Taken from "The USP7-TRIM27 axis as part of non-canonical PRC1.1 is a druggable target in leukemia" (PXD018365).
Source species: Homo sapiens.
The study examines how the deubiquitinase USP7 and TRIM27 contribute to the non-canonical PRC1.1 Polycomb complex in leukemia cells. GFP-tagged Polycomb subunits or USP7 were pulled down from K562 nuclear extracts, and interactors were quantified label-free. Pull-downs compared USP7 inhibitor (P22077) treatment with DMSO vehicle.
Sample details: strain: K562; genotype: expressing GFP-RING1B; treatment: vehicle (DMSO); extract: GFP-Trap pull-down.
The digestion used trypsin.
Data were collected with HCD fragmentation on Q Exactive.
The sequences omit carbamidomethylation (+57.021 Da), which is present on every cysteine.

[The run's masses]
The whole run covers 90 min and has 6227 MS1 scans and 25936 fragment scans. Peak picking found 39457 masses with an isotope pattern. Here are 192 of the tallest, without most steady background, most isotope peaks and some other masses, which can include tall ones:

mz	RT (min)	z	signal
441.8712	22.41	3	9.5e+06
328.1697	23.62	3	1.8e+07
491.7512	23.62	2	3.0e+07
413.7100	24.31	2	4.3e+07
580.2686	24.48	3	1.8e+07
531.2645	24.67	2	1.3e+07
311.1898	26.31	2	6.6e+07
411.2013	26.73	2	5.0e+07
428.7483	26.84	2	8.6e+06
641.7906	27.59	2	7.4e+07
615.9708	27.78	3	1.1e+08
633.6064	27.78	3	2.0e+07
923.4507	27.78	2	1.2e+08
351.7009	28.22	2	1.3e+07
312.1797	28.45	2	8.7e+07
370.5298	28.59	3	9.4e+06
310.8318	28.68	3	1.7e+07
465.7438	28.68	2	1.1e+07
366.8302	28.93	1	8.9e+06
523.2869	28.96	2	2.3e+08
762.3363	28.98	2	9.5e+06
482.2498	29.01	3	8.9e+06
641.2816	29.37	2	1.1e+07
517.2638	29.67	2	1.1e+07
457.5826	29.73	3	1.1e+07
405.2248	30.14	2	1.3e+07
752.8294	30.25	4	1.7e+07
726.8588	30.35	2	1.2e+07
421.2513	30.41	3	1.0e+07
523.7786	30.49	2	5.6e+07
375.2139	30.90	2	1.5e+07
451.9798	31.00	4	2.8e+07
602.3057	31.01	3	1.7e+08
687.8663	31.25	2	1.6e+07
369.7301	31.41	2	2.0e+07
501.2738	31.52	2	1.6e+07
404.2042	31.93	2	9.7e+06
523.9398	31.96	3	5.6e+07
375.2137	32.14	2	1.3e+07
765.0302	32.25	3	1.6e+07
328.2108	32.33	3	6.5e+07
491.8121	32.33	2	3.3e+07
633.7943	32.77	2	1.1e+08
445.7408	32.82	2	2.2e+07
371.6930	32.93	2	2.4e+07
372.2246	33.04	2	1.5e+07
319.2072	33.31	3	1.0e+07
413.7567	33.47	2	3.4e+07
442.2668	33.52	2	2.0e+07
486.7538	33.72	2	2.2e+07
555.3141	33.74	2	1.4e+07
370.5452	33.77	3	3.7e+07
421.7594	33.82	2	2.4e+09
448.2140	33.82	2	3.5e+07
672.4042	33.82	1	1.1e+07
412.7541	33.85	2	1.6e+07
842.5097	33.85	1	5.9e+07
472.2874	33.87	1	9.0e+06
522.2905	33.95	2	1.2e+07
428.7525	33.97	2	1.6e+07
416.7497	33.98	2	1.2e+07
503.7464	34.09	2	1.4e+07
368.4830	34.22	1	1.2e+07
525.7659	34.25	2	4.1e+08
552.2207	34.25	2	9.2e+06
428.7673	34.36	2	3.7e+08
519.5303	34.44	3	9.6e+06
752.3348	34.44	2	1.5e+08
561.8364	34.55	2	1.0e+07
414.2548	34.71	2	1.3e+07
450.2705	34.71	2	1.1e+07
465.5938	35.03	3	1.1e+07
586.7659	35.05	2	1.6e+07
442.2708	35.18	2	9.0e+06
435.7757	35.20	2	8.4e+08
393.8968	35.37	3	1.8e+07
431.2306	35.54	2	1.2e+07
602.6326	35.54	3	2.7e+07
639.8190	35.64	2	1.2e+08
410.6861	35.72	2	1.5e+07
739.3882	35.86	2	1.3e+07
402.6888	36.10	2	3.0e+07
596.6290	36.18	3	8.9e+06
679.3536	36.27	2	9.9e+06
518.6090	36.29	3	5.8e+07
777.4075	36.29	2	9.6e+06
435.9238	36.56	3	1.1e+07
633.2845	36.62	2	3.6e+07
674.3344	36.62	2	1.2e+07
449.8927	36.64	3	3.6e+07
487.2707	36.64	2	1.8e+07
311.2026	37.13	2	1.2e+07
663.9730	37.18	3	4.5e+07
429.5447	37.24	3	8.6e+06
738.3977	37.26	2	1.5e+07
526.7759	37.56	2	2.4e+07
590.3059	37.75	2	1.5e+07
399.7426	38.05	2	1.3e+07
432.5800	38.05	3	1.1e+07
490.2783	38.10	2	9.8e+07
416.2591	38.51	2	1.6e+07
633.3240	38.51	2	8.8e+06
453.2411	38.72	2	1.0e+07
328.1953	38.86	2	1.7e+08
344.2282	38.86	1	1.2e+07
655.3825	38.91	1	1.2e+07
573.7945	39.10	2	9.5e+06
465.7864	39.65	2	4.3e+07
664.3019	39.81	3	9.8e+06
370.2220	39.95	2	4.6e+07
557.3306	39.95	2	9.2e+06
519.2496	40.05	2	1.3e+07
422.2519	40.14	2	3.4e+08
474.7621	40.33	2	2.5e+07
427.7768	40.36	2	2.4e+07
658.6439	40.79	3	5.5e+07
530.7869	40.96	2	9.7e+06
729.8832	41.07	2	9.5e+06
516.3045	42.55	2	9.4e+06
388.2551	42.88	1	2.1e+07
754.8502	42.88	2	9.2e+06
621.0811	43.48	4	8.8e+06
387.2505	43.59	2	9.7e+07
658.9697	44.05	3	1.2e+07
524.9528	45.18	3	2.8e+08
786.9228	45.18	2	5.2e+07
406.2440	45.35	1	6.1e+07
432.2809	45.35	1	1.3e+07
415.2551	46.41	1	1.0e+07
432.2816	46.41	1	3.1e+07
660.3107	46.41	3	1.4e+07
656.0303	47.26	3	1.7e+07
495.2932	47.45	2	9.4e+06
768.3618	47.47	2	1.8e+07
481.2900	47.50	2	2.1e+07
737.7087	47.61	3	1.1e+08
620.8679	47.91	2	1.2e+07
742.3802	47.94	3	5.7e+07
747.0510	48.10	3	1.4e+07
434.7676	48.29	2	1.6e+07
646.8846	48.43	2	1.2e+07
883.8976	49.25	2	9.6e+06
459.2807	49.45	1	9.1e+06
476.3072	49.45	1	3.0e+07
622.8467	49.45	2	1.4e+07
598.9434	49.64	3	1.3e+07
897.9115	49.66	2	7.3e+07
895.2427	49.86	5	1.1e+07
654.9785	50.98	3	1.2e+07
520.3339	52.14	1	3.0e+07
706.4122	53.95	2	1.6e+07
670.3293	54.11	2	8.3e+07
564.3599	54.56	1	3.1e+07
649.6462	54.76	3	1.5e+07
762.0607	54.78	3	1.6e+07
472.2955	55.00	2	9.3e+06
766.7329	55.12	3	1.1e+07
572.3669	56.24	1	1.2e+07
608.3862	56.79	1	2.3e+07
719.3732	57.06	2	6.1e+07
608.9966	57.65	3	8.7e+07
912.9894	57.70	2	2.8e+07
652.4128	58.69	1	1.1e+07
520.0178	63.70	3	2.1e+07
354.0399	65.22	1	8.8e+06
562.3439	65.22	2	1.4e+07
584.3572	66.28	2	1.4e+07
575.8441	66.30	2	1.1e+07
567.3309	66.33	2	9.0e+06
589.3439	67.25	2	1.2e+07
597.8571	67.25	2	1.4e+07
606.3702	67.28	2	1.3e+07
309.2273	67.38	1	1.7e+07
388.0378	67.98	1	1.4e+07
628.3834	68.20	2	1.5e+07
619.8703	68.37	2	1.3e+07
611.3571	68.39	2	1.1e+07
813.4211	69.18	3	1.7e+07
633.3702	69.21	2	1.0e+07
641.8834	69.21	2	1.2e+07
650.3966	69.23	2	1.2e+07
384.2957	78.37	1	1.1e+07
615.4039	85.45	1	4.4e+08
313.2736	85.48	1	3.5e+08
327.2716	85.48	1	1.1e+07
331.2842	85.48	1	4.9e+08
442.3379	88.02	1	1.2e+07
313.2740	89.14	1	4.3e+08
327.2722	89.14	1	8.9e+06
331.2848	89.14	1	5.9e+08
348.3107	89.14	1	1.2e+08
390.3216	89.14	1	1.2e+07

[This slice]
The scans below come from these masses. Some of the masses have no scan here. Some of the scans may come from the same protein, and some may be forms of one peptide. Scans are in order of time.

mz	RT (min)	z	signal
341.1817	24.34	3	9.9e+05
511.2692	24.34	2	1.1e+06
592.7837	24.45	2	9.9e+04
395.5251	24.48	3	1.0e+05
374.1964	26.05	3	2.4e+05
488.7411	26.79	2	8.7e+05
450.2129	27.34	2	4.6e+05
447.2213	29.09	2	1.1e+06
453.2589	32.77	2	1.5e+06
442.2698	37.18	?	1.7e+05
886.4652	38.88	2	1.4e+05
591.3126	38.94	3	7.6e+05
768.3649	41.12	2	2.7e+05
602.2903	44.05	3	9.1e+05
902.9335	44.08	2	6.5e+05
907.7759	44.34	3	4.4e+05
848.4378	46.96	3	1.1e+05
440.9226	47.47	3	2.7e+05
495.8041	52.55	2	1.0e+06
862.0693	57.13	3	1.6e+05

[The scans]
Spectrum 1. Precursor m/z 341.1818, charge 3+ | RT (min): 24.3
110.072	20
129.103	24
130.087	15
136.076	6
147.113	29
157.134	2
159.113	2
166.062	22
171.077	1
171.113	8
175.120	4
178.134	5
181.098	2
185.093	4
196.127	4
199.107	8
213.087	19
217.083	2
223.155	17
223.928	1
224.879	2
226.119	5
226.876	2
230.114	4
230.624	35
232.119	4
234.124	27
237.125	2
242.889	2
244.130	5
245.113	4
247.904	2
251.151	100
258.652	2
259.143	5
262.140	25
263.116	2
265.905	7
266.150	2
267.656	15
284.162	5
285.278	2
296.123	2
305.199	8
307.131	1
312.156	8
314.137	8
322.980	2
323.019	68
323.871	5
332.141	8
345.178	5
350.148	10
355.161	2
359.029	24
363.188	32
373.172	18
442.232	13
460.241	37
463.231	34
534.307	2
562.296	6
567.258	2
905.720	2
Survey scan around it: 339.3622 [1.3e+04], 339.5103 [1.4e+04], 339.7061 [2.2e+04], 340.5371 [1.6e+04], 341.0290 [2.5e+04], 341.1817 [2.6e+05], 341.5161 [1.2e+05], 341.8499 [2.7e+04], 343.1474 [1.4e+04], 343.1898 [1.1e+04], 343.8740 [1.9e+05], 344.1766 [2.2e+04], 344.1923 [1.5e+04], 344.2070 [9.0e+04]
First choice: LHPDVPTDK
Match probability: 0.99
Lower-ranked matches: none in contention
Peak labels:
110.072	20	imm H
129.103	24	y1-H2O
130.087	15	y1-NH3
136.076	6	?
147.113	29	y1
157.134	2	?
159.113	2	?
166.062	22	?
171.077	1	?
171.113	8	internal PT-CO
175.120	4	?
178.134	5	?
181.098	2	internal PT-H2O
185.093	4	internal PD-CO
196.127	4	?
199.107	8	internal PT
213.087	19	internal PD
217.083	2	internal TD
223.155	17	a2
223.928	1	?
224.879	2	?
226.119	5	?
226.876	2	?
230.114	4	?
230.624	35	y4^2+
232.119	4	b4^2+
234.124	27	?
237.125	2	?
242.889	2	?
244.130	5	y2-H2O
245.113	4	y2-NH3
247.904	2	?
251.151	100	b2
258.652	2	?
259.143	5	?
262.140	25	y2
263.116	2	?
265.905	7	?
266.150	2	?
267.656	15	?
284.162	5	?
285.278	2	?
296.123	2	internal PTD-H2O
305.199	8	?
307.131	1	?
312.156	8	internal PDV
314.137	8	internal PTD
322.980	2	?
323.019	68	?
323.871	5	?
332.141	8	?
345.178	5	y3-H2O
350.148	10	internal HPD
355.161	2	?
359.029	24	?
363.188	32	y3
373.172	18	?
442.232	13	y4-H2O
460.241	37	y4
463.231	34	b4
534.307	2	a5
562.296	6	b5
567.258	2	?
905.720	2	?

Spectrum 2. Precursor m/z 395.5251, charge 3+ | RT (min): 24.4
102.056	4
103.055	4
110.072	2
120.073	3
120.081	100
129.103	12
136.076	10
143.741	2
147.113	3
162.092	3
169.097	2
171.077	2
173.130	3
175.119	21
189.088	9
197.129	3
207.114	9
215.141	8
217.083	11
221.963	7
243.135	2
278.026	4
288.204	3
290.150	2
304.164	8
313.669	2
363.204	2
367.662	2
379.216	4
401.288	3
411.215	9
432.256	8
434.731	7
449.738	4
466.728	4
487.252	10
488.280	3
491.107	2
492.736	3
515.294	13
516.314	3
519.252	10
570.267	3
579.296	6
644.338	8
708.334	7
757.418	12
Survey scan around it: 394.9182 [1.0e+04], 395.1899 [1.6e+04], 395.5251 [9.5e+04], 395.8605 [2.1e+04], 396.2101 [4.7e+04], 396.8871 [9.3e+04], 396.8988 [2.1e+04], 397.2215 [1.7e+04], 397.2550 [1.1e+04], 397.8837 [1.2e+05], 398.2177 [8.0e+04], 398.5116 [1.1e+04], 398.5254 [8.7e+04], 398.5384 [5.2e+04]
First choice: FSELEM[+15.9949]KER
Match probability: 0.99
Lower-ranked matches: none in contention
Peak labels:
102.056	4	imm E
103.055	4	?
110.072	2	?
120.073	3	?
120.081	100	imm F
129.103	12	?
136.076	10	?
143.741	2	?
147.113	3	?
162.092	3	?
169.097	2	?
171.077	2	?
173.130	3	?
175.119	21	y1
189.088	9	internal SE-CO
197.129	3	?
207.114	9	a2
215.141	8	internal EL-CO
217.083	11	internal SE
221.963	7	?
243.135	2	internal EL
278.026	4	?
288.204	3	?
290.150	2	y4^2+
304.164	8	y2
313.669	2	?
363.204	2	?
367.662	2	?
379.216	4	y6-CH4SO^2+
401.288	3	?
411.215	9	y6^2+
432.256	8	y3
434.731	7	?
449.738	4	?
466.728	4	y7-H2O^2+
487.252	10	y8-CH4SO^2+
488.280	3	?
491.107	2	?
492.736	3	?
515.294	13	y4-CH4SO
516.314	3	?
519.252	10	y8^2+
570.267	3	?
579.296	6	y4
644.338	8	y5-CH4SO
708.334	7	y5
757.418	12	y6-CH4SO

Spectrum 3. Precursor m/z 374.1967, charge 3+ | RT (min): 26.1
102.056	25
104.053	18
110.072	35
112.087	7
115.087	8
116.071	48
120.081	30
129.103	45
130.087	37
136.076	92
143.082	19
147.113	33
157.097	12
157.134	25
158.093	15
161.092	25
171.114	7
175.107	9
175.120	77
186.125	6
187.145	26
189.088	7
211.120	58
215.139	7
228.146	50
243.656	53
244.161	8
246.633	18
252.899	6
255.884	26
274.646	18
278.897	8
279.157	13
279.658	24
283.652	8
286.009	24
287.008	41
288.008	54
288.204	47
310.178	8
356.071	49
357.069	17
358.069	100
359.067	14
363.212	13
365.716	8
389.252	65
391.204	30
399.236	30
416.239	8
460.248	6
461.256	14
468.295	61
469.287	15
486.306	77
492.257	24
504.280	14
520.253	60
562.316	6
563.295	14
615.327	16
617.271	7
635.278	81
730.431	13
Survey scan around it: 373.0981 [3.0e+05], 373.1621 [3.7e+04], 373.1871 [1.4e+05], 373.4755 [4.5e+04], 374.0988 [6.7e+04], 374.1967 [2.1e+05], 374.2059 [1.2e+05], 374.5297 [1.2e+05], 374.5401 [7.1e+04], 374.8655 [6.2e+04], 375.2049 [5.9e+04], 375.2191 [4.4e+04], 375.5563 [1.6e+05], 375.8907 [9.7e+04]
First choice: ARYEDPTLR
Match probability: 0.99
Lower-ranked matches: none in contention
Peak labels:
102.056	25	imm E
104.053	18	?
110.072	35	?
112.087	7	imm R-NH3
115.087	8	?
116.071	48	?
120.081	30	?
129.103	45	?
130.087	37	?
136.076	92	imm Y
143.082	19	?
147.113	33	?
157.097	12	?
157.134	25	?
158.093	15	y1-NH3
161.092	25	?
171.114	7	?
175.107	9	?
175.120	77	y1
186.125	6	y3-H2O^2+
187.145	26	internal TL-CO
189.088	7	?
211.120	58	b2-NH3
215.139	7	internal TL
228.146	50	b2
243.656	53	y4^2+
244.161	8	?
246.633	18	?
252.899	6	?
255.884	26	?
274.646	18	?
278.897	8	?
279.157	13	?
279.658	24	?
283.652	8	?
286.009	24	?
287.008	41	?
288.008	54	?
288.204	47	y2
310.178	8	?
356.071	49	?
357.069	17	?
358.069	100	?
359.067	14	?
363.212	13	a3
365.716	8	?
389.252	65	y3
391.204	30	?
399.236	30	?
416.239	8	?
460.248	6	?
461.256	14	?
468.295	61	y4-H2O
469.287	15	?
486.306	77	y4
492.257	24	a4
504.280	14	?
520.253	60	b4
562.316	6	?
563.295	14	?
615.327	16	?
617.271	7	b5-H2O
635.278	81	b5
730.431	13	?

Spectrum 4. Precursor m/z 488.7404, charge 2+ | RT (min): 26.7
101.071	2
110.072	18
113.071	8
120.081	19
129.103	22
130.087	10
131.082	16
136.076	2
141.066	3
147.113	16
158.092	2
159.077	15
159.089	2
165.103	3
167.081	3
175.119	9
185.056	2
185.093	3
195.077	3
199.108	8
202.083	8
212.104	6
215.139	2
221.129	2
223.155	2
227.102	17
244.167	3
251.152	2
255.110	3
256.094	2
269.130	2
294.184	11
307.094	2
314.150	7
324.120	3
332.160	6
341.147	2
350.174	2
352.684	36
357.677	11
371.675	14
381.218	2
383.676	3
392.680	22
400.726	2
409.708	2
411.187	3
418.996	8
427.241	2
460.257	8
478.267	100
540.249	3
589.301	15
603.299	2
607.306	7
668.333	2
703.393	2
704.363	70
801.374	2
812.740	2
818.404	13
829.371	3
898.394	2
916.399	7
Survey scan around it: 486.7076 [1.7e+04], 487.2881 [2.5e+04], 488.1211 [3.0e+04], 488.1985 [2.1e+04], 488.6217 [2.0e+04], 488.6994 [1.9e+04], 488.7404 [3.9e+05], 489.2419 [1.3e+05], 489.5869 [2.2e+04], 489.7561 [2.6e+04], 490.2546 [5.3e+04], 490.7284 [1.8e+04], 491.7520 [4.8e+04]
First choice: ASNPEPSFK
Match probability: 0.99
Lower-ranked matches: none in contention
Peak labels:
101.071	2	?
110.072	18	?
113.071	8	?
120.081	19	imm F
129.103	22	y1-H2O
130.087	10	y1-NH3
131.082	16	a2
136.076	2	?
141.066	3	b2-H2O
147.113	16	y1
158.092	2	?
159.077	15	b2
159.089	2	?
165.103	3	?
167.081	3	internal PS-H2O
175.119	9	?
185.056	2	?
185.093	3	internal PS
195.077	3	?
199.108	8	internal PE-CO
202.083	8	internal SN
212.104	6	internal NP
215.139	2	?
221.129	2	?
223.155	2	?
227.102	17	internal PE
244.167	3	?
251.152	2	?
255.110	3	b3-H2O
256.094	2	b3-NH3
269.130	2	?
294.184	11	y2
307.094	2	?
314.150	7	internal PSF-H2O
324.120	3	?
332.160	6	internal PSF
341.147	2	internal NPE
350.174	2	?
352.684	36	y6^2+
357.677	11	?
371.675	14	?
381.218	2	y3
383.676	3	?
392.680	22	?
400.726	2	?
409.708	2	y7^2+
411.187	3	internal PEPS
418.996	8	?
427.241	2	?
460.257	8	y4-H2O
478.267	100	y4
540.249	3	?
589.301	15	y5-H2O
603.299	2	?
607.306	7	y5
668.333	2	?
703.393	2	?
704.363	70	y6
801.374	2	y7-NH3
812.740	2	?
818.404	13	y7
829.371	3	?
898.394	2	?
916.399	7	?

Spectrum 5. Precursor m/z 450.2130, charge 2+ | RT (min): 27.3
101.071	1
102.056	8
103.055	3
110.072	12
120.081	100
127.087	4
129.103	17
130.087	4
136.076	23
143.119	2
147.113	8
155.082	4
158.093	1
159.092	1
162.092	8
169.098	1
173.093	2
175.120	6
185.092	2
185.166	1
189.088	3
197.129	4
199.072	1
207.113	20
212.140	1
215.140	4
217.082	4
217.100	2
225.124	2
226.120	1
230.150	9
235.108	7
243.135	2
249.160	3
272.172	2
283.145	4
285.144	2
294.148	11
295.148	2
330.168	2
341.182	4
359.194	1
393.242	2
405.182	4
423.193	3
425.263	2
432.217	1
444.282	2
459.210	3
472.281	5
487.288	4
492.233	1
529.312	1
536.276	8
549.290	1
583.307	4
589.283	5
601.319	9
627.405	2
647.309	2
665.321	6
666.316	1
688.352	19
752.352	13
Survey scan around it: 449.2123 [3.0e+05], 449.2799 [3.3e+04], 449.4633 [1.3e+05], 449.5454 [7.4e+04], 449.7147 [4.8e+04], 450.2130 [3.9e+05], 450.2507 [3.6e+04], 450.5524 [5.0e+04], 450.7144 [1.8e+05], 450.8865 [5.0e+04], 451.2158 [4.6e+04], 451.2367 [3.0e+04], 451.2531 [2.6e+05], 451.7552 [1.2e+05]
Against scan 2, this peptide measures about 285.14 Da lighter. Shifted by that mass: that scan's y3 to 147.11 (y1 here), y4 to 294.15 (y2 here), y5 to 423.19 (y3 here).
First choice: FSELEM[+15.9949]K
Match probability: 0.99
Lower-ranked matches: none in contention
Peak labels:
101.071	1	?
102.056	8	imm E
103.055	3	?
110.072	12	?
120.081	100	imm F
127.087	4	?
129.103	17	y1-H2O
130.087	4	y1-NH3
136.076	23	?
143.119	2	?
147.113	8	y1
155.082	4	?
158.093	1	?
159.092	1	?
162.092	8	?
169.098	1	?
173.093	2	?
175.120	6	?
185.092	2	?
185.166	1	?
189.088	3	internal SE-CO
197.129	4	?
199.072	1	internal SE-H2O
207.113	20	a2
212.140	1	?
215.140	4	internal EL-CO
217.082	4	internal SE
217.100	2	b2-H2O
225.124	2	internal EL-H2O
226.120	1	?
230.150	9	y2-CH4SO
235.108	7	b2
243.135	2	internal EL
249.160	3	?
272.172	2	?
283.145	4	?
285.144	2	?
294.148	11	y2
295.148	2	?
330.168	2	internal SEL
341.182	4	?
359.194	1	y3-CH4SO
393.242	2	?
405.182	4	y3-H2O
423.193	3	y3
425.263	2	?
432.217	1	?
444.282	2	?
459.210	3	internal SELE
472.281	5	y4-CH4SO
487.288	4	?
492.233	1	?
529.312	1	?
536.276	8	y4
549.290	1	?
583.307	4	?
589.283	5	?
601.319	9	y5-CH4SO
627.405	2	?
647.309	2	y5-H2O
665.321	6	y5
666.316	1	?
688.352	19	y6-CH4SO
752.352	13	y6

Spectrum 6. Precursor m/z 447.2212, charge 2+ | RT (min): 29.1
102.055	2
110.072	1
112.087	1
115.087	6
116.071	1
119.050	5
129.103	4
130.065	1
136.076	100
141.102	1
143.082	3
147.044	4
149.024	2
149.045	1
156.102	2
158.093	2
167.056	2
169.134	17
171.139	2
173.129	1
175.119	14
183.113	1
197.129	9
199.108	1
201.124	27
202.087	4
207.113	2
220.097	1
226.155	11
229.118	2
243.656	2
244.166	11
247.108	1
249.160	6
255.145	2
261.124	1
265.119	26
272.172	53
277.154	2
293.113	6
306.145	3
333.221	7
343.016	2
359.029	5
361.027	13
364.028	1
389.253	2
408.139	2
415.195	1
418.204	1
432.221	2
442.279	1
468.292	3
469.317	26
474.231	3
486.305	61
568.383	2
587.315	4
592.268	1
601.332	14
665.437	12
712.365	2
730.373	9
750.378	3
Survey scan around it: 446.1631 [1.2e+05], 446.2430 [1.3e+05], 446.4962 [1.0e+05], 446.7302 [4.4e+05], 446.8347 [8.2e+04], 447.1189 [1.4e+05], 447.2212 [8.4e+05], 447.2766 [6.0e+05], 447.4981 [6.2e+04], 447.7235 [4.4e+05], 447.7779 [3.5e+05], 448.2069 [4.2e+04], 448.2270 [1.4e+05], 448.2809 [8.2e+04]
Relative to scan 3, this peptide measures about 227.14 Da lighter. Recurring here: scan 3's y1, y3, y4 and y4^2+. Shifted by that mass: scan 3's b4 to 293.11 (b2 here), b5 to 408.14 (b3 here).
First choice: YEDPTLR
Match probability: 0.99
Lower-ranked matches: none in contention
Peak labels:
102.055	2	imm E
110.072	1	?
112.087	1	imm R-NH3
115.087	6	?
116.071	1	?
119.050	5	?
129.103	4	?
130.065	1	?
136.076	100	imm Y
141.102	1	?
143.082	3	?
147.044	4	?
149.024	2	?
149.045	1	?
156.102	2	?
158.093	2	y1-NH3
167.056	2	?
169.134	17	?
171.139	2	?
173.129	1	?
175.119	14	y1
183.113	1	?
197.129	9	?
199.108	1	internal PT
201.124	27	?
202.087	4	?
207.113	2	?
220.097	1	?
226.155	11	?
229.118	2	?
243.656	2	y4^2+
244.166	11	?
247.108	1	?
249.160	6	?
255.145	2	?
261.124	1	?
265.119	26	a2
272.172	53	?
277.154	2	?
293.113	6	b2
306.145	3	?
333.221	7	?
343.016	2	?
359.029	5	?
361.027	13	?
364.028	1	?
389.253	2	y3
408.139	2	b3
415.195	1	?
418.204	1	?
432.221	2	?
442.279	1	?
468.292	3	y4-H2O
469.317	26	?
474.231	3	?
486.305	61	y4
568.383	2	?
587.315	4	?
592.268	1	?
601.332	14	y5
665.437	12	?
712.365	2	y6-H2O
730.373	9	y6
750.378	3	?

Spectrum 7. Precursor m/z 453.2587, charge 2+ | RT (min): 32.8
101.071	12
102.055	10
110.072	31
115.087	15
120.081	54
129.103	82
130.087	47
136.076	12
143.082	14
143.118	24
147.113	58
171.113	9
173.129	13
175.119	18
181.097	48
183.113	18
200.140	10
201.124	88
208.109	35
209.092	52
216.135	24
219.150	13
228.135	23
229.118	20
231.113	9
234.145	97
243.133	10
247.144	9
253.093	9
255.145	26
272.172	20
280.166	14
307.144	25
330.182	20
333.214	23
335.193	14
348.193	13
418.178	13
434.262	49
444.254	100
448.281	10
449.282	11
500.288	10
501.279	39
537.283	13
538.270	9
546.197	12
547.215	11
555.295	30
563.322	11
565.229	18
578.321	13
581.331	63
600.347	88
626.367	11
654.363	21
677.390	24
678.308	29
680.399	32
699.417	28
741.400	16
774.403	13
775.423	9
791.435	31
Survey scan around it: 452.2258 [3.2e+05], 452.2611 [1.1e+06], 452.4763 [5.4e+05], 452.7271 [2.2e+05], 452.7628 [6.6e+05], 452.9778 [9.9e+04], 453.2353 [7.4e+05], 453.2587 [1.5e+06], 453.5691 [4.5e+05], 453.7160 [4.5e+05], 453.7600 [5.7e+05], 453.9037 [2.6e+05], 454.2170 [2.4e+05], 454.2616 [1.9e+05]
First choice: QPVFTVSK
Match probability: 0.99
Lower-ranked matches: none in contention
Peak labels:
101.071	12	a1
102.055	10	?
110.072	31	?
115.087	15	?
120.081	54	imm F
129.103	82	y1-H2O
130.087	47	y1-NH3
136.076	12	?
143.082	14	?
143.118	24	?
147.113	58	y1
171.113	9	?
173.129	13	internal TV-CO
175.119	18	?
181.097	48	?
183.113	18	internal TV-H2O
200.140	10	?
201.124	88	internal TV
208.109	35	b2-H2O
209.092	52	b2-NH3
216.135	24	y2-H2O
219.150	13	internal VF-CO
228.135	23	?
229.118	20	?
231.113	9	?
234.145	97	y2
243.133	10	?
247.144	9	internal VF
253.093	9	?
255.145	26	?
272.172	20	?
280.166	14	?
307.144	25	?
330.182	20	internal VFT-H2O
333.214	23	y3
335.193	14	?
348.193	13	internal VFT
418.178	13	?
434.262	49	y4
444.254	100	precursor-H2O^2+
448.281	10	?
449.282	11	?
500.288	10	?
501.279	39	?
537.283	13	?
538.270	9	?
546.197	12	?
547.215	11	?
555.295	30	b5-H2O
563.322	11	y5-H2O
565.229	18	?
578.321	13	?
581.331	63	y5
600.347	88	?
626.367	11	?
654.363	21	b6-H2O
677.390	24	?
678.308	29	?
680.399	32	y6
699.417	28	?
741.400	16	b7-H2O
774.403	13	?
775.423	9	?
791.435	31	?

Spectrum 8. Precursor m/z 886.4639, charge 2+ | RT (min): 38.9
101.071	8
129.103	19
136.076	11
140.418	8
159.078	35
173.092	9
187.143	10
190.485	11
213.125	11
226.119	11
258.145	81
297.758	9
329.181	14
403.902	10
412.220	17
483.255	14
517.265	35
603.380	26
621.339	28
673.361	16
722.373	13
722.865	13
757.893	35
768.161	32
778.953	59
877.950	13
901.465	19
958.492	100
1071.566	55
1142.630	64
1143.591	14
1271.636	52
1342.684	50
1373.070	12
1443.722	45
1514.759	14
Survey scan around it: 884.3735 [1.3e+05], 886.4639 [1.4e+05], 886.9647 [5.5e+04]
First choice: SAVATAEALGLDRPASDK
Match probability: 0.99
Lower-ranked matches: none in contention
Peak labels:
101.071	8	?
129.103	19	y1-H2O
136.076	11	?
140.418	8	?
159.078	35	b2
173.092	9	internal AT
187.143	10	?
190.485	11	?
213.125	11	?
226.119	11	?
258.145	81	b3
297.758	9	?
329.181	14	b4
403.902	10	?
412.220	17	b5-H2O
483.255	14	b6-H2O
517.265	35	y5
603.380	26	?
621.339	28	?
673.361	16	y6
722.373	13	y14^2+
722.865	13	?
757.893	35	y15^2+
768.161	32	?
778.953	59	?
877.950	13	precursor-NH3^2+
901.465	19	y8
958.492	100	y9
1071.566	55	y10
1142.630	64	y11
1143.591	14	?
1271.636	52	y12
1342.684	50	y13
1373.070	12	?
1443.722	45	y14
1514.759	14	y15

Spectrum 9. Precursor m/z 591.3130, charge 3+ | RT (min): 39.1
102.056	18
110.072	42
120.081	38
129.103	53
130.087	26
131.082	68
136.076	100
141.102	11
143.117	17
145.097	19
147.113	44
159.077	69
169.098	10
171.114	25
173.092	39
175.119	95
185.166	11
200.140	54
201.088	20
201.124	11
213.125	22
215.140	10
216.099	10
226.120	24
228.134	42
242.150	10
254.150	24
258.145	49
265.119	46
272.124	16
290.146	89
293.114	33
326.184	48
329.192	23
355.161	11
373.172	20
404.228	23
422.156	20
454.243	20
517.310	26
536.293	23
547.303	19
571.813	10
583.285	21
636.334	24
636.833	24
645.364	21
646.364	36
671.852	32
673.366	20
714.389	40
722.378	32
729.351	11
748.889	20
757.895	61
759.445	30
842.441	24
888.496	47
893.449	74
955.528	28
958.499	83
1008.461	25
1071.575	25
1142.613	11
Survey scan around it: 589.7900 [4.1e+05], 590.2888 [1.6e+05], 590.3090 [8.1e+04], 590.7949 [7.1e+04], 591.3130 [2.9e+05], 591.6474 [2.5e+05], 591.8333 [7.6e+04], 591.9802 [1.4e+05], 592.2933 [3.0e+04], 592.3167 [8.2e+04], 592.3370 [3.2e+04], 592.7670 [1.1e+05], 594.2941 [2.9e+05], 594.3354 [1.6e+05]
Same neutral mass as scan 8, in a different charge state and at about the same time. Shared peaks include that scan's b2, b3, y6, y9, y10, y11, y14^2+ and y15^2+.
First choice: SAVATAEALGLDRPASDK
Match probability: 0.99
Lower-ranked matches: none in contention
Peak labels:
102.056	18	imm E
110.072	42	?
120.081	38	?
129.103	53	y1-H2O
130.087	26	y1-NH3
131.082	68	a2
136.076	100	?
141.102	11	?
143.117	17	?
145.097	19	?
147.113	44	y1
159.077	69	b2
169.098	10	?
171.114	25	?
173.092	39	?
175.119	95	?
185.166	11	?
200.140	54	?
201.088	20	?
201.124	11	?
213.125	22	?
215.140	10	?
216.099	10	?
226.120	24	?
228.134	42	?
242.150	10	internal AVA
254.150	24	?
258.145	49	b3
265.119	46	?
272.124	16	internal AEA
290.146	89	?
293.114	33	?
326.184	48	?
329.192	23	?
355.161	11	?
373.172	20	internal ATAE
404.228	23	?
422.156	20	?
454.243	20	?
517.310	26	?
536.293	23	y10^2+
547.303	19	?
571.813	10	y11^2+
583.285	21	?
636.334	24	y12^2+
636.833	24	y12^2+ isotope
645.364	21	?
646.364	36	?
671.852	32	y13^2+
673.366	20	y6
714.389	40	?
722.378	32	y14^2+
729.351	11	?
748.889	20	y15-H2O^2+
757.895	61	y15^2+
759.445	30	?
842.441	24	?
888.496	47	?
893.449	74	?
955.528	28	?
958.499	83	y9
1008.461	25	?
1071.575	25	y10
1142.613	11	y11

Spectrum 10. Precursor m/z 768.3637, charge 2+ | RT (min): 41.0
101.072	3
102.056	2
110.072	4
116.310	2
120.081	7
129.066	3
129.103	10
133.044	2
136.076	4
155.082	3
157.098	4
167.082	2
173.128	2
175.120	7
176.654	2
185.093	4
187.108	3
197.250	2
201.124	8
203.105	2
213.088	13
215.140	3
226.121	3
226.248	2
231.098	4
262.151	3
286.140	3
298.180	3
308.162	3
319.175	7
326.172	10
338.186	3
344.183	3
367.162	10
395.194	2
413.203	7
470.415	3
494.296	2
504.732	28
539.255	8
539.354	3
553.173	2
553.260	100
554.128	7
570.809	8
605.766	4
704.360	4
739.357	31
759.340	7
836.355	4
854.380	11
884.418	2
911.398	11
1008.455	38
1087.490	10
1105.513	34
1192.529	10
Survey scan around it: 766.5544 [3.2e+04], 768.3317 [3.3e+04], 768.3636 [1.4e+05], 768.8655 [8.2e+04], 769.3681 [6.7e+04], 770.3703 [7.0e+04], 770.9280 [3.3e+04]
First choice: ETLSPPGN[+0.9840]GCAIYR
Match probability: 0.99
Lower-ranked matches: none in contention
Peak labels:
101.072	3	?
102.056	2	a1
110.072	4	?
116.310	2	?
120.081	7	?
129.066	3	?
129.103	10	?
133.044	2	imm C(cam)
136.076	4	imm Y
155.082	3	internal PG
157.098	4	internal SP-CO
167.082	2	internal SP-H2O
173.128	2	internal LS-CO
175.120	7	y1
176.654	2	?
185.093	4	internal SP
187.108	3	?
197.250	2	?
201.124	8	internal LS
203.105	2	a2
213.088	13	b2-H2O
215.140	3	internal TL
226.121	3	?
226.248	2	?
231.098	4	b2
262.151	3	?
286.140	3	?
298.180	3	?
308.162	3	?
319.175	7	?
326.172	10	b3-H2O
338.186	3	y2
344.183	3	b3
367.162	10	internal PPGN[+0.9840]
395.194	2	?
413.203	7	b4-H2O
470.415	3	?
494.296	2	?
504.732	28	y9^2+
539.255	8	?
539.354	3	?
553.173	2	?
553.260	100	y10^2+
554.128	7	?
570.809	8	?
605.766	4	?
704.360	4	?
739.357	31	y6
759.340	7	?
836.355	4	?
854.380	11	b9
884.418	2	?
911.398	11	y8
1008.455	38	y9
1087.490	10	?
1105.513	34	y10
1192.529	10	y11

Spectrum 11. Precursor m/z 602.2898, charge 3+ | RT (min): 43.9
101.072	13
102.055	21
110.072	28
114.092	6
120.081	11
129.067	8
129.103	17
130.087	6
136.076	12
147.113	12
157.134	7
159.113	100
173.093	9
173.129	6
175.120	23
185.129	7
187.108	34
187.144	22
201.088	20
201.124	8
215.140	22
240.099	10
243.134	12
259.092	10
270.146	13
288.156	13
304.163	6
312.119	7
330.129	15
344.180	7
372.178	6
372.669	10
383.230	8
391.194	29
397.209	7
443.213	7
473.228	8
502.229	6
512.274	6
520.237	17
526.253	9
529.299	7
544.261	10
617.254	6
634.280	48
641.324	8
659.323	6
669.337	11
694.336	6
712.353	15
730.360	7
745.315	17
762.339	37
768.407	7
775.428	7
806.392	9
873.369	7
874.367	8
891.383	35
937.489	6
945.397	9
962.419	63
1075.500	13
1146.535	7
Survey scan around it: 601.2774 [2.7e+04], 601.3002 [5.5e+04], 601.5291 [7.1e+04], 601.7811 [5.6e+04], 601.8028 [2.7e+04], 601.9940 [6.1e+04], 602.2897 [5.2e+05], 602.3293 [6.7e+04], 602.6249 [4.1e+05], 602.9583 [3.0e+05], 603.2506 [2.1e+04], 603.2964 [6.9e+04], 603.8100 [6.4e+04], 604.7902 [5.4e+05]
First choice: SVTLEEAIAEQNESER
Match probability: 0.99
Lower-ranked matches: none in contention
Peak labels:
101.072	13	imm Q
102.055	21	imm E
110.072	28	?
114.092	6	?
120.081	11	?
129.067	8	?
129.103	17	?
130.087	6	?
136.076	12	?
147.113	12	?
157.134	7	internal AI-CO
159.113	100	a2
173.093	9	internal EA-CO
173.129	6	internal VT-CO
175.120	23	y1
185.129	7	internal AI
187.108	34	b2
187.144	22	internal TL-CO
201.088	20	internal EA
201.124	8	internal VT
215.140	22	internal TL
240.099	10	?
243.134	12	internal LE
259.092	10	internal EE
270.146	13	b3-H2O
288.156	13	b3
304.163	6	y2
312.119	7	internal EEA-H2O
330.129	15	internal EEA
344.180	7	internal TLE
372.178	6	internal LEE
372.669	10	y6-H2O^2+
383.230	8	b4-H2O
391.194	29	y3
397.209	7	?
443.213	7	internal LEEA
473.228	8	internal TLEE
502.229	6	y4-H2O
512.274	6	b5-H2O
520.237	17	y4
526.253	9	?
529.299	7	?
544.261	10	?
617.254	6	y5-NH3
634.280	48	y5
641.324	8	?
659.323	6	b6
669.337	11	?
694.336	6	?
712.353	15	b7-H2O
730.360	7	b7
745.315	17	y6-NH3
762.339	37	y6
768.407	7	?
775.428	7	?
806.392	9	?
873.369	7	y7-H2O
874.367	8	?
891.383	35	y7
937.489	6	?
945.397	9	y8-NH3
962.419	63	y8
1075.500	13	y9
1146.535	7	y10

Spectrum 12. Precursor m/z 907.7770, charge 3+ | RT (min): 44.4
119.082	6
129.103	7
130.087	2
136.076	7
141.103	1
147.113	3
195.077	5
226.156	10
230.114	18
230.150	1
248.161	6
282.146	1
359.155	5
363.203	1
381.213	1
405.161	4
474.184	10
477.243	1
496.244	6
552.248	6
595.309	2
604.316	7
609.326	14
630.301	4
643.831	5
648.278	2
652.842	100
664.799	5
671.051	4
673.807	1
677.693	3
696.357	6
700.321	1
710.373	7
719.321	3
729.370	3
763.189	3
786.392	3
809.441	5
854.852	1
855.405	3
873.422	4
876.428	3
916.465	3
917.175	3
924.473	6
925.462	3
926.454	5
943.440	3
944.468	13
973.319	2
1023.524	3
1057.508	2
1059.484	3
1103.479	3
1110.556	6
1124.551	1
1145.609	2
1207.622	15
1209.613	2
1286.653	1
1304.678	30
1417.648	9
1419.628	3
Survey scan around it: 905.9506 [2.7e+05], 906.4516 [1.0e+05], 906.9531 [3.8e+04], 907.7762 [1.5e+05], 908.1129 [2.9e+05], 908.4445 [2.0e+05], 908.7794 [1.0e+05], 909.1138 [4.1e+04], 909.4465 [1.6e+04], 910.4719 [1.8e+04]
First choice: TQEDPKPFCVGSAPPSVDVTPTYTK
Match probability: 0.99
Lower-ranked matches: none in contention
Peak labels:
119.082	6	?
129.103	7	y1-H2O
130.087	2	y1-NH3
136.076	7	imm Y
141.103	1	?
147.113	3	y1
195.077	5	?
226.156	10	internal PK
230.114	18	b2
230.150	1	y2-H2O
248.161	6	y2
282.146	1	internal PPS
359.155	5	b3
363.203	1	?
381.213	1	internal PPSV
405.161	4	internal PFC
474.184	10	b4
477.243	1	?
496.244	6	internal PPSVD
552.248	6	b9^2+
595.309	2	y11-H2O^2+
604.316	7	y11^2+
609.326	14	y5
630.301	4	b11^2+
643.831	5	y12-H2O^2+
648.278	2	internal PFCVGS
652.842	100	y12^2+
664.799	5	b12-H2O^2+
671.051	4	?
673.807	1	b12^2+
677.693	3	?
696.357	6	?
700.321	1	b13-H2O^2+
710.373	7	y6
719.321	3	?
729.370	3	?
763.189	3	?
786.392	3	?
809.441	5	y7
854.852	1	?
855.405	3	?
873.422	4	?
876.428	3	?
916.465	3	?
917.175	3	?
924.473	6	y8
925.462	3	?
926.454	5	?
943.440	3	b8
944.468	13	?
973.319	2	?
1023.524	3	y9
1057.508	2	?
1059.484	3	?
1103.479	3	b9
1110.556	6	y10
1124.551	1	?
1145.609	2	?
1207.622	15	y11
1209.613	2	?
1286.653	1	y12-H2O
1304.678	30	y12
1417.648	9	b13
1419.628	3	?

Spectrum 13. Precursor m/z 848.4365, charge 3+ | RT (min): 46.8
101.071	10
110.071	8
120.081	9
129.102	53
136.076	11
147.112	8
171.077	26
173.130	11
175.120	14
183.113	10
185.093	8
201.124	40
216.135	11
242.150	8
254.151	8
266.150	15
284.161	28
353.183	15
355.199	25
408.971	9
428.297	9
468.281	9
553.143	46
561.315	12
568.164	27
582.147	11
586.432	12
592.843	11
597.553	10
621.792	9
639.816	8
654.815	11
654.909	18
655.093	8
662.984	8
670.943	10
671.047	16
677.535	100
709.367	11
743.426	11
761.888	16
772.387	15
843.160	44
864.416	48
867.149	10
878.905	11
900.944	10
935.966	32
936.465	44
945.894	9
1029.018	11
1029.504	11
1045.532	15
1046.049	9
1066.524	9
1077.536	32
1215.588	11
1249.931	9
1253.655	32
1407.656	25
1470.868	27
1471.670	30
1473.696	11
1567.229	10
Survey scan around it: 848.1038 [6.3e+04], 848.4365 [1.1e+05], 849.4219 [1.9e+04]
First choice: ISTSPSVALSKPYM[+15.9949]TVSSEFPAAR isolated at M+1
Match probability: 0.90
Lower-ranked matches: none in contention
Peak labels:
101.071	10	?
110.071	8	?
120.081	9	imm F
129.102	53	?
136.076	11	imm Y
147.112	8	?
171.077	26	?
173.130	11	a2
175.120	14	y1
183.113	10	b2-H2O
185.093	8	?
201.124	40	b2
216.135	11	?
242.150	8	?
254.151	8	?
266.150	15	?
284.161	28	b3-H2O
353.183	15	?
355.199	25	?
408.971	9	?
428.297	9	?
468.281	9	internal PSVAL
553.143	46	?
561.315	12	y5
568.164	27	?
582.147	11	?
586.432	12	?
592.843	11	?
597.553	10	?
621.792	9	?
639.816	8	?
654.815	11	?
654.909	18	?
655.093	8	?
662.984	8	?
670.943	10	?
671.047	16	?
677.535	100	?
709.367	11	?
743.426	11	?
761.888	16	?
772.387	15	?
843.160	44	?
864.416	48	y8
867.149	10	?
878.905	11	?
900.944	10	?
935.966	32	y17^2+
936.465	44	y17^2+ isotope
945.894	9	?
1029.018	11	y19^2+
1029.504	11	?
1045.532	15	?
1046.049	9	?
1066.524	9	?
1077.536	32	y20^2+
1215.588	11	?
1249.931	9	?
1253.655	32	?
1407.656	25	?
1470.868	27	?
1471.670	30	y13
1473.696	11	?
1567.229	10	?

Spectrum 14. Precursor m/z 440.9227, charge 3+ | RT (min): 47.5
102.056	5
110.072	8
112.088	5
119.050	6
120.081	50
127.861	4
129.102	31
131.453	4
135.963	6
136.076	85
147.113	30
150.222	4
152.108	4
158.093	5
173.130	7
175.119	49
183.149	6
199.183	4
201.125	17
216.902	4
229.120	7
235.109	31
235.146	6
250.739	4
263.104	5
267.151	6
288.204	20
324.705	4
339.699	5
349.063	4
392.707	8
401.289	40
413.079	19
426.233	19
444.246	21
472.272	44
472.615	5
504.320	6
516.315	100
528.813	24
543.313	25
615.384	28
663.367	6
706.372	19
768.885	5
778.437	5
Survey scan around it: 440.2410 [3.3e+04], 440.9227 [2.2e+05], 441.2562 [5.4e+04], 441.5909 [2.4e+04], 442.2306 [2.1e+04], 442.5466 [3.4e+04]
First choice: SDKLVYVDLLR
Match probability: 0.99
Lower-ranked matches: none in contention
Peak labels:
102.056	5	?
110.072	8	?
112.088	5	imm R-NH3
119.050	6	?
120.081	50	?
127.861	4	?
129.102	31	?
131.453	4	?
135.963	6	?
136.076	85	imm Y
147.113	30	?
150.222	4	?
152.108	4	?
158.093	5	y1-NH3
173.130	7	?
175.119	49	y1
183.149	6	?
199.183	4	?
201.125	17	internal DL-CO
216.902	4	?
229.120	7	internal DL
235.109	31	?
235.146	6	?
250.739	4	?
263.104	5	?
267.151	6	?
288.204	20	y2
324.705	4	?
339.699	5	?
349.063	4	?
392.707	8	?
401.289	40	y3
413.079	19	?
426.233	19	b4-H2O
444.246	21	b4
472.272	44	?
472.615	5	?
504.320	6	internal KLVY
516.315	100	y4
528.813	24	?
543.313	25	b5
615.384	28	y5
663.367	6	?
706.372	19	b6
768.885	5	?
778.437	5	?

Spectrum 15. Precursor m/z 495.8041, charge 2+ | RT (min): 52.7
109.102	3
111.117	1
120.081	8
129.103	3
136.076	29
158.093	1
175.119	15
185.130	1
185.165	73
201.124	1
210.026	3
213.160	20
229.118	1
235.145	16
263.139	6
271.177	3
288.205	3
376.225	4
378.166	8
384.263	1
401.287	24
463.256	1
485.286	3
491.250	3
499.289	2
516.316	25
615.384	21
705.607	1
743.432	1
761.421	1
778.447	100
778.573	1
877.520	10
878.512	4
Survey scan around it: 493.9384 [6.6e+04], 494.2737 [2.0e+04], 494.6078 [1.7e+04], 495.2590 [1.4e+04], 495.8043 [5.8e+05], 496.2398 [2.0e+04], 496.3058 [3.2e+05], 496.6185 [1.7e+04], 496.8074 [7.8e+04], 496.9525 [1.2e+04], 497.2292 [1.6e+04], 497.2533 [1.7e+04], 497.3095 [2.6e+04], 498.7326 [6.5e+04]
Compared with scan 14, the neutral mass is about 330.15 Da lighter. Shared peaks include scan 14's y1, y2, y3, y4 and y5. Shifted by that mass: that scan's b5 to 213.16 (b2 here), b6 to 376.23 (b3 here).
First choice: LVYVDLLR
Match probability: 0.99
Lower-ranked matches: none in contention
Peak labels:
109.102	3	?
111.117	1	?
120.081	8	?
129.103	3	?
136.076	29	imm Y
158.093	1	y1-NH3
175.119	15	y1
185.130	1	?
185.165	73	a2
201.124	1	internal DL-CO
210.026	3	?
213.160	20	b2
229.118	1	internal DL
235.145	16	internal VY-CO
263.139	6	internal VY
271.177	3	y2-NH3
288.205	3	y2
376.225	4	b3
378.166	8	internal YVD
384.263	1	y3-NH3
401.287	24	y3
463.256	1	?
485.286	3	?
491.250	3	internal YVDL
499.289	2	y4-NH3
516.316	25	y4
615.384	21	y5
705.607	1	?
743.432	1	?
761.421	1	y6-NH3
778.447	100	y6
778.573	1	?
877.520	10	y7
878.512	4	?

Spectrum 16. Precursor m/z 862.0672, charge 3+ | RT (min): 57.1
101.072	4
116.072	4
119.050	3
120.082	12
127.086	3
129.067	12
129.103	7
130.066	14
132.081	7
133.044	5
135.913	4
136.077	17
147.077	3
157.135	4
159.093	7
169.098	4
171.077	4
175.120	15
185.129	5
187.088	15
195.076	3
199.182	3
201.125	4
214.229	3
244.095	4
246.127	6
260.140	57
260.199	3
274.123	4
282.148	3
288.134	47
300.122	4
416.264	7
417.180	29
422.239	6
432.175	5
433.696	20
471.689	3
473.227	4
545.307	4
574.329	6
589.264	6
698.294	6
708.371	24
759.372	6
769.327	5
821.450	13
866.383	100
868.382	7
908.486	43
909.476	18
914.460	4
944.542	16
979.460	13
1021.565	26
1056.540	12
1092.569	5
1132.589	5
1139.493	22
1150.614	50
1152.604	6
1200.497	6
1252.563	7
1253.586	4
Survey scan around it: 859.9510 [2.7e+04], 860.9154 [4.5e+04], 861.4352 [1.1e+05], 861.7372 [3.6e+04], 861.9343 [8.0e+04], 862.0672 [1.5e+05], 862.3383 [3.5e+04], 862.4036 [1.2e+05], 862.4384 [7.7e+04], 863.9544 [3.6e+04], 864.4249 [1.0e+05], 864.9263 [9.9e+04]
First choice: ALQM[+15.9949]EGLQEDSILCLPAAYCER isolated at M+1
Match probability: 0.80
Lower-ranked matches: ALQM[+15.9949]EGLQ[+0.9840]EDSILCLPAAYCER (0.10)
Peak labels (top candidate):
101.072	4	imm Q
116.072	4	?
119.050	3	?
120.082	12	?
127.086	3	?
129.067	12	?
129.103	7	?
130.066	14	?
132.081	7	?
133.044	5	imm C(cam)
135.913	4	?
136.077	17	imm Y
147.077	3	?
157.135	4	a2
159.093	7	?
169.098	4	?
171.077	4	?
175.120	15	y1
185.129	5	b2
187.088	15	?
195.076	3	?
199.182	3	?
201.125	4	?
214.229	3	?
244.095	4	?
246.127	6	?
260.140	57	?
260.199	3	?
274.123	4	?
282.148	3	?
288.134	47	?
300.122	4	?
416.264	7	?
417.180	29	?
422.239	6	?
432.175	5	?
433.696	20	y7^2+
471.689	3	?
473.227	4	?
545.307	4	?
574.329	6	?
589.264	6	b5
698.294	6	y5
708.371	24	?
759.372	6	b7
769.327	5	y6
821.450	13	?
866.383	100	y7
868.382	7	?
908.486	43	?
909.476	18	?
914.460	4	?
944.542	16	?
979.460	13	y8
1021.565	26	?
1056.540	12	?
1092.569	5	?
1132.589	5	?
1139.493	22	y9
1150.614	50	?
1152.604	6	?
1200.497	6	?
1252.563	7	y10
1253.586	4	?

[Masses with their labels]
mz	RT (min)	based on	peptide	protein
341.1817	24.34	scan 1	LHPDVPTDK	BCOR
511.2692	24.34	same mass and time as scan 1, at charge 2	LHPDVPTDK	BCOR
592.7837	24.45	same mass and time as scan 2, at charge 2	FSELEM[+15.9949]KER	BCOR
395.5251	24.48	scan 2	FSELEM[+15.9949]KER	BCOR
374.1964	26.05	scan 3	ARYEDPTLR	BCOR
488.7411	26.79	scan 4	ASNPEPSFK	BCOR
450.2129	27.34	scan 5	FSELEM[+15.9949]K	BCOR
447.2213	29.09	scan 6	YEDPTLR	BCOR
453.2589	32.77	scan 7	QPVFTVSK	BCOR
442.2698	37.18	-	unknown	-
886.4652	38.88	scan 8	SAVATAEALGLDRPASDK	BCOR
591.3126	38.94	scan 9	SAVATAEALGLDRPASDK	BCOR
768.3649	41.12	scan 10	ETLSPPGN[+0.9840]GCAIYR	BCOR
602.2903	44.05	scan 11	SVTLEEAIAEQNESER	BCOR
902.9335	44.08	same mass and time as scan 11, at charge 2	SVTLEEAIAEQNESER	BCOR
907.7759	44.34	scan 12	TQEDPKPFCVGSAPPSVDVTPTYTK	BCOR
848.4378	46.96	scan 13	ISTSPSVALSKPYM[+15.9949]TVSSEFPAAR isolated at M+1	BCOR
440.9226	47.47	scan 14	SDKLVYVDLLR	BCOR
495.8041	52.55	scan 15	LVYVDLLR	BCOR
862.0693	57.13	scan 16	ALQM[+15.9949]EGLQEDSILCLPAAYCER isolated at M+1 (uncertain)	BCOR

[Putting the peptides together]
- Scans 1, 2, 3, 4, 5, 6, 7, 8, 9, 10, 11, 12, 13, 14, 15 and 16: 15 peptides of BCL-6 corepressor (BCOR, Q6W2J9). These scans cover residues 158-175, 364-387, 485-498, 619-627, 753-761, 775-783, 800-810, 873-880, 917-941, 997-1018, 1023-1031 and 1064-1079 of its 1755 residues.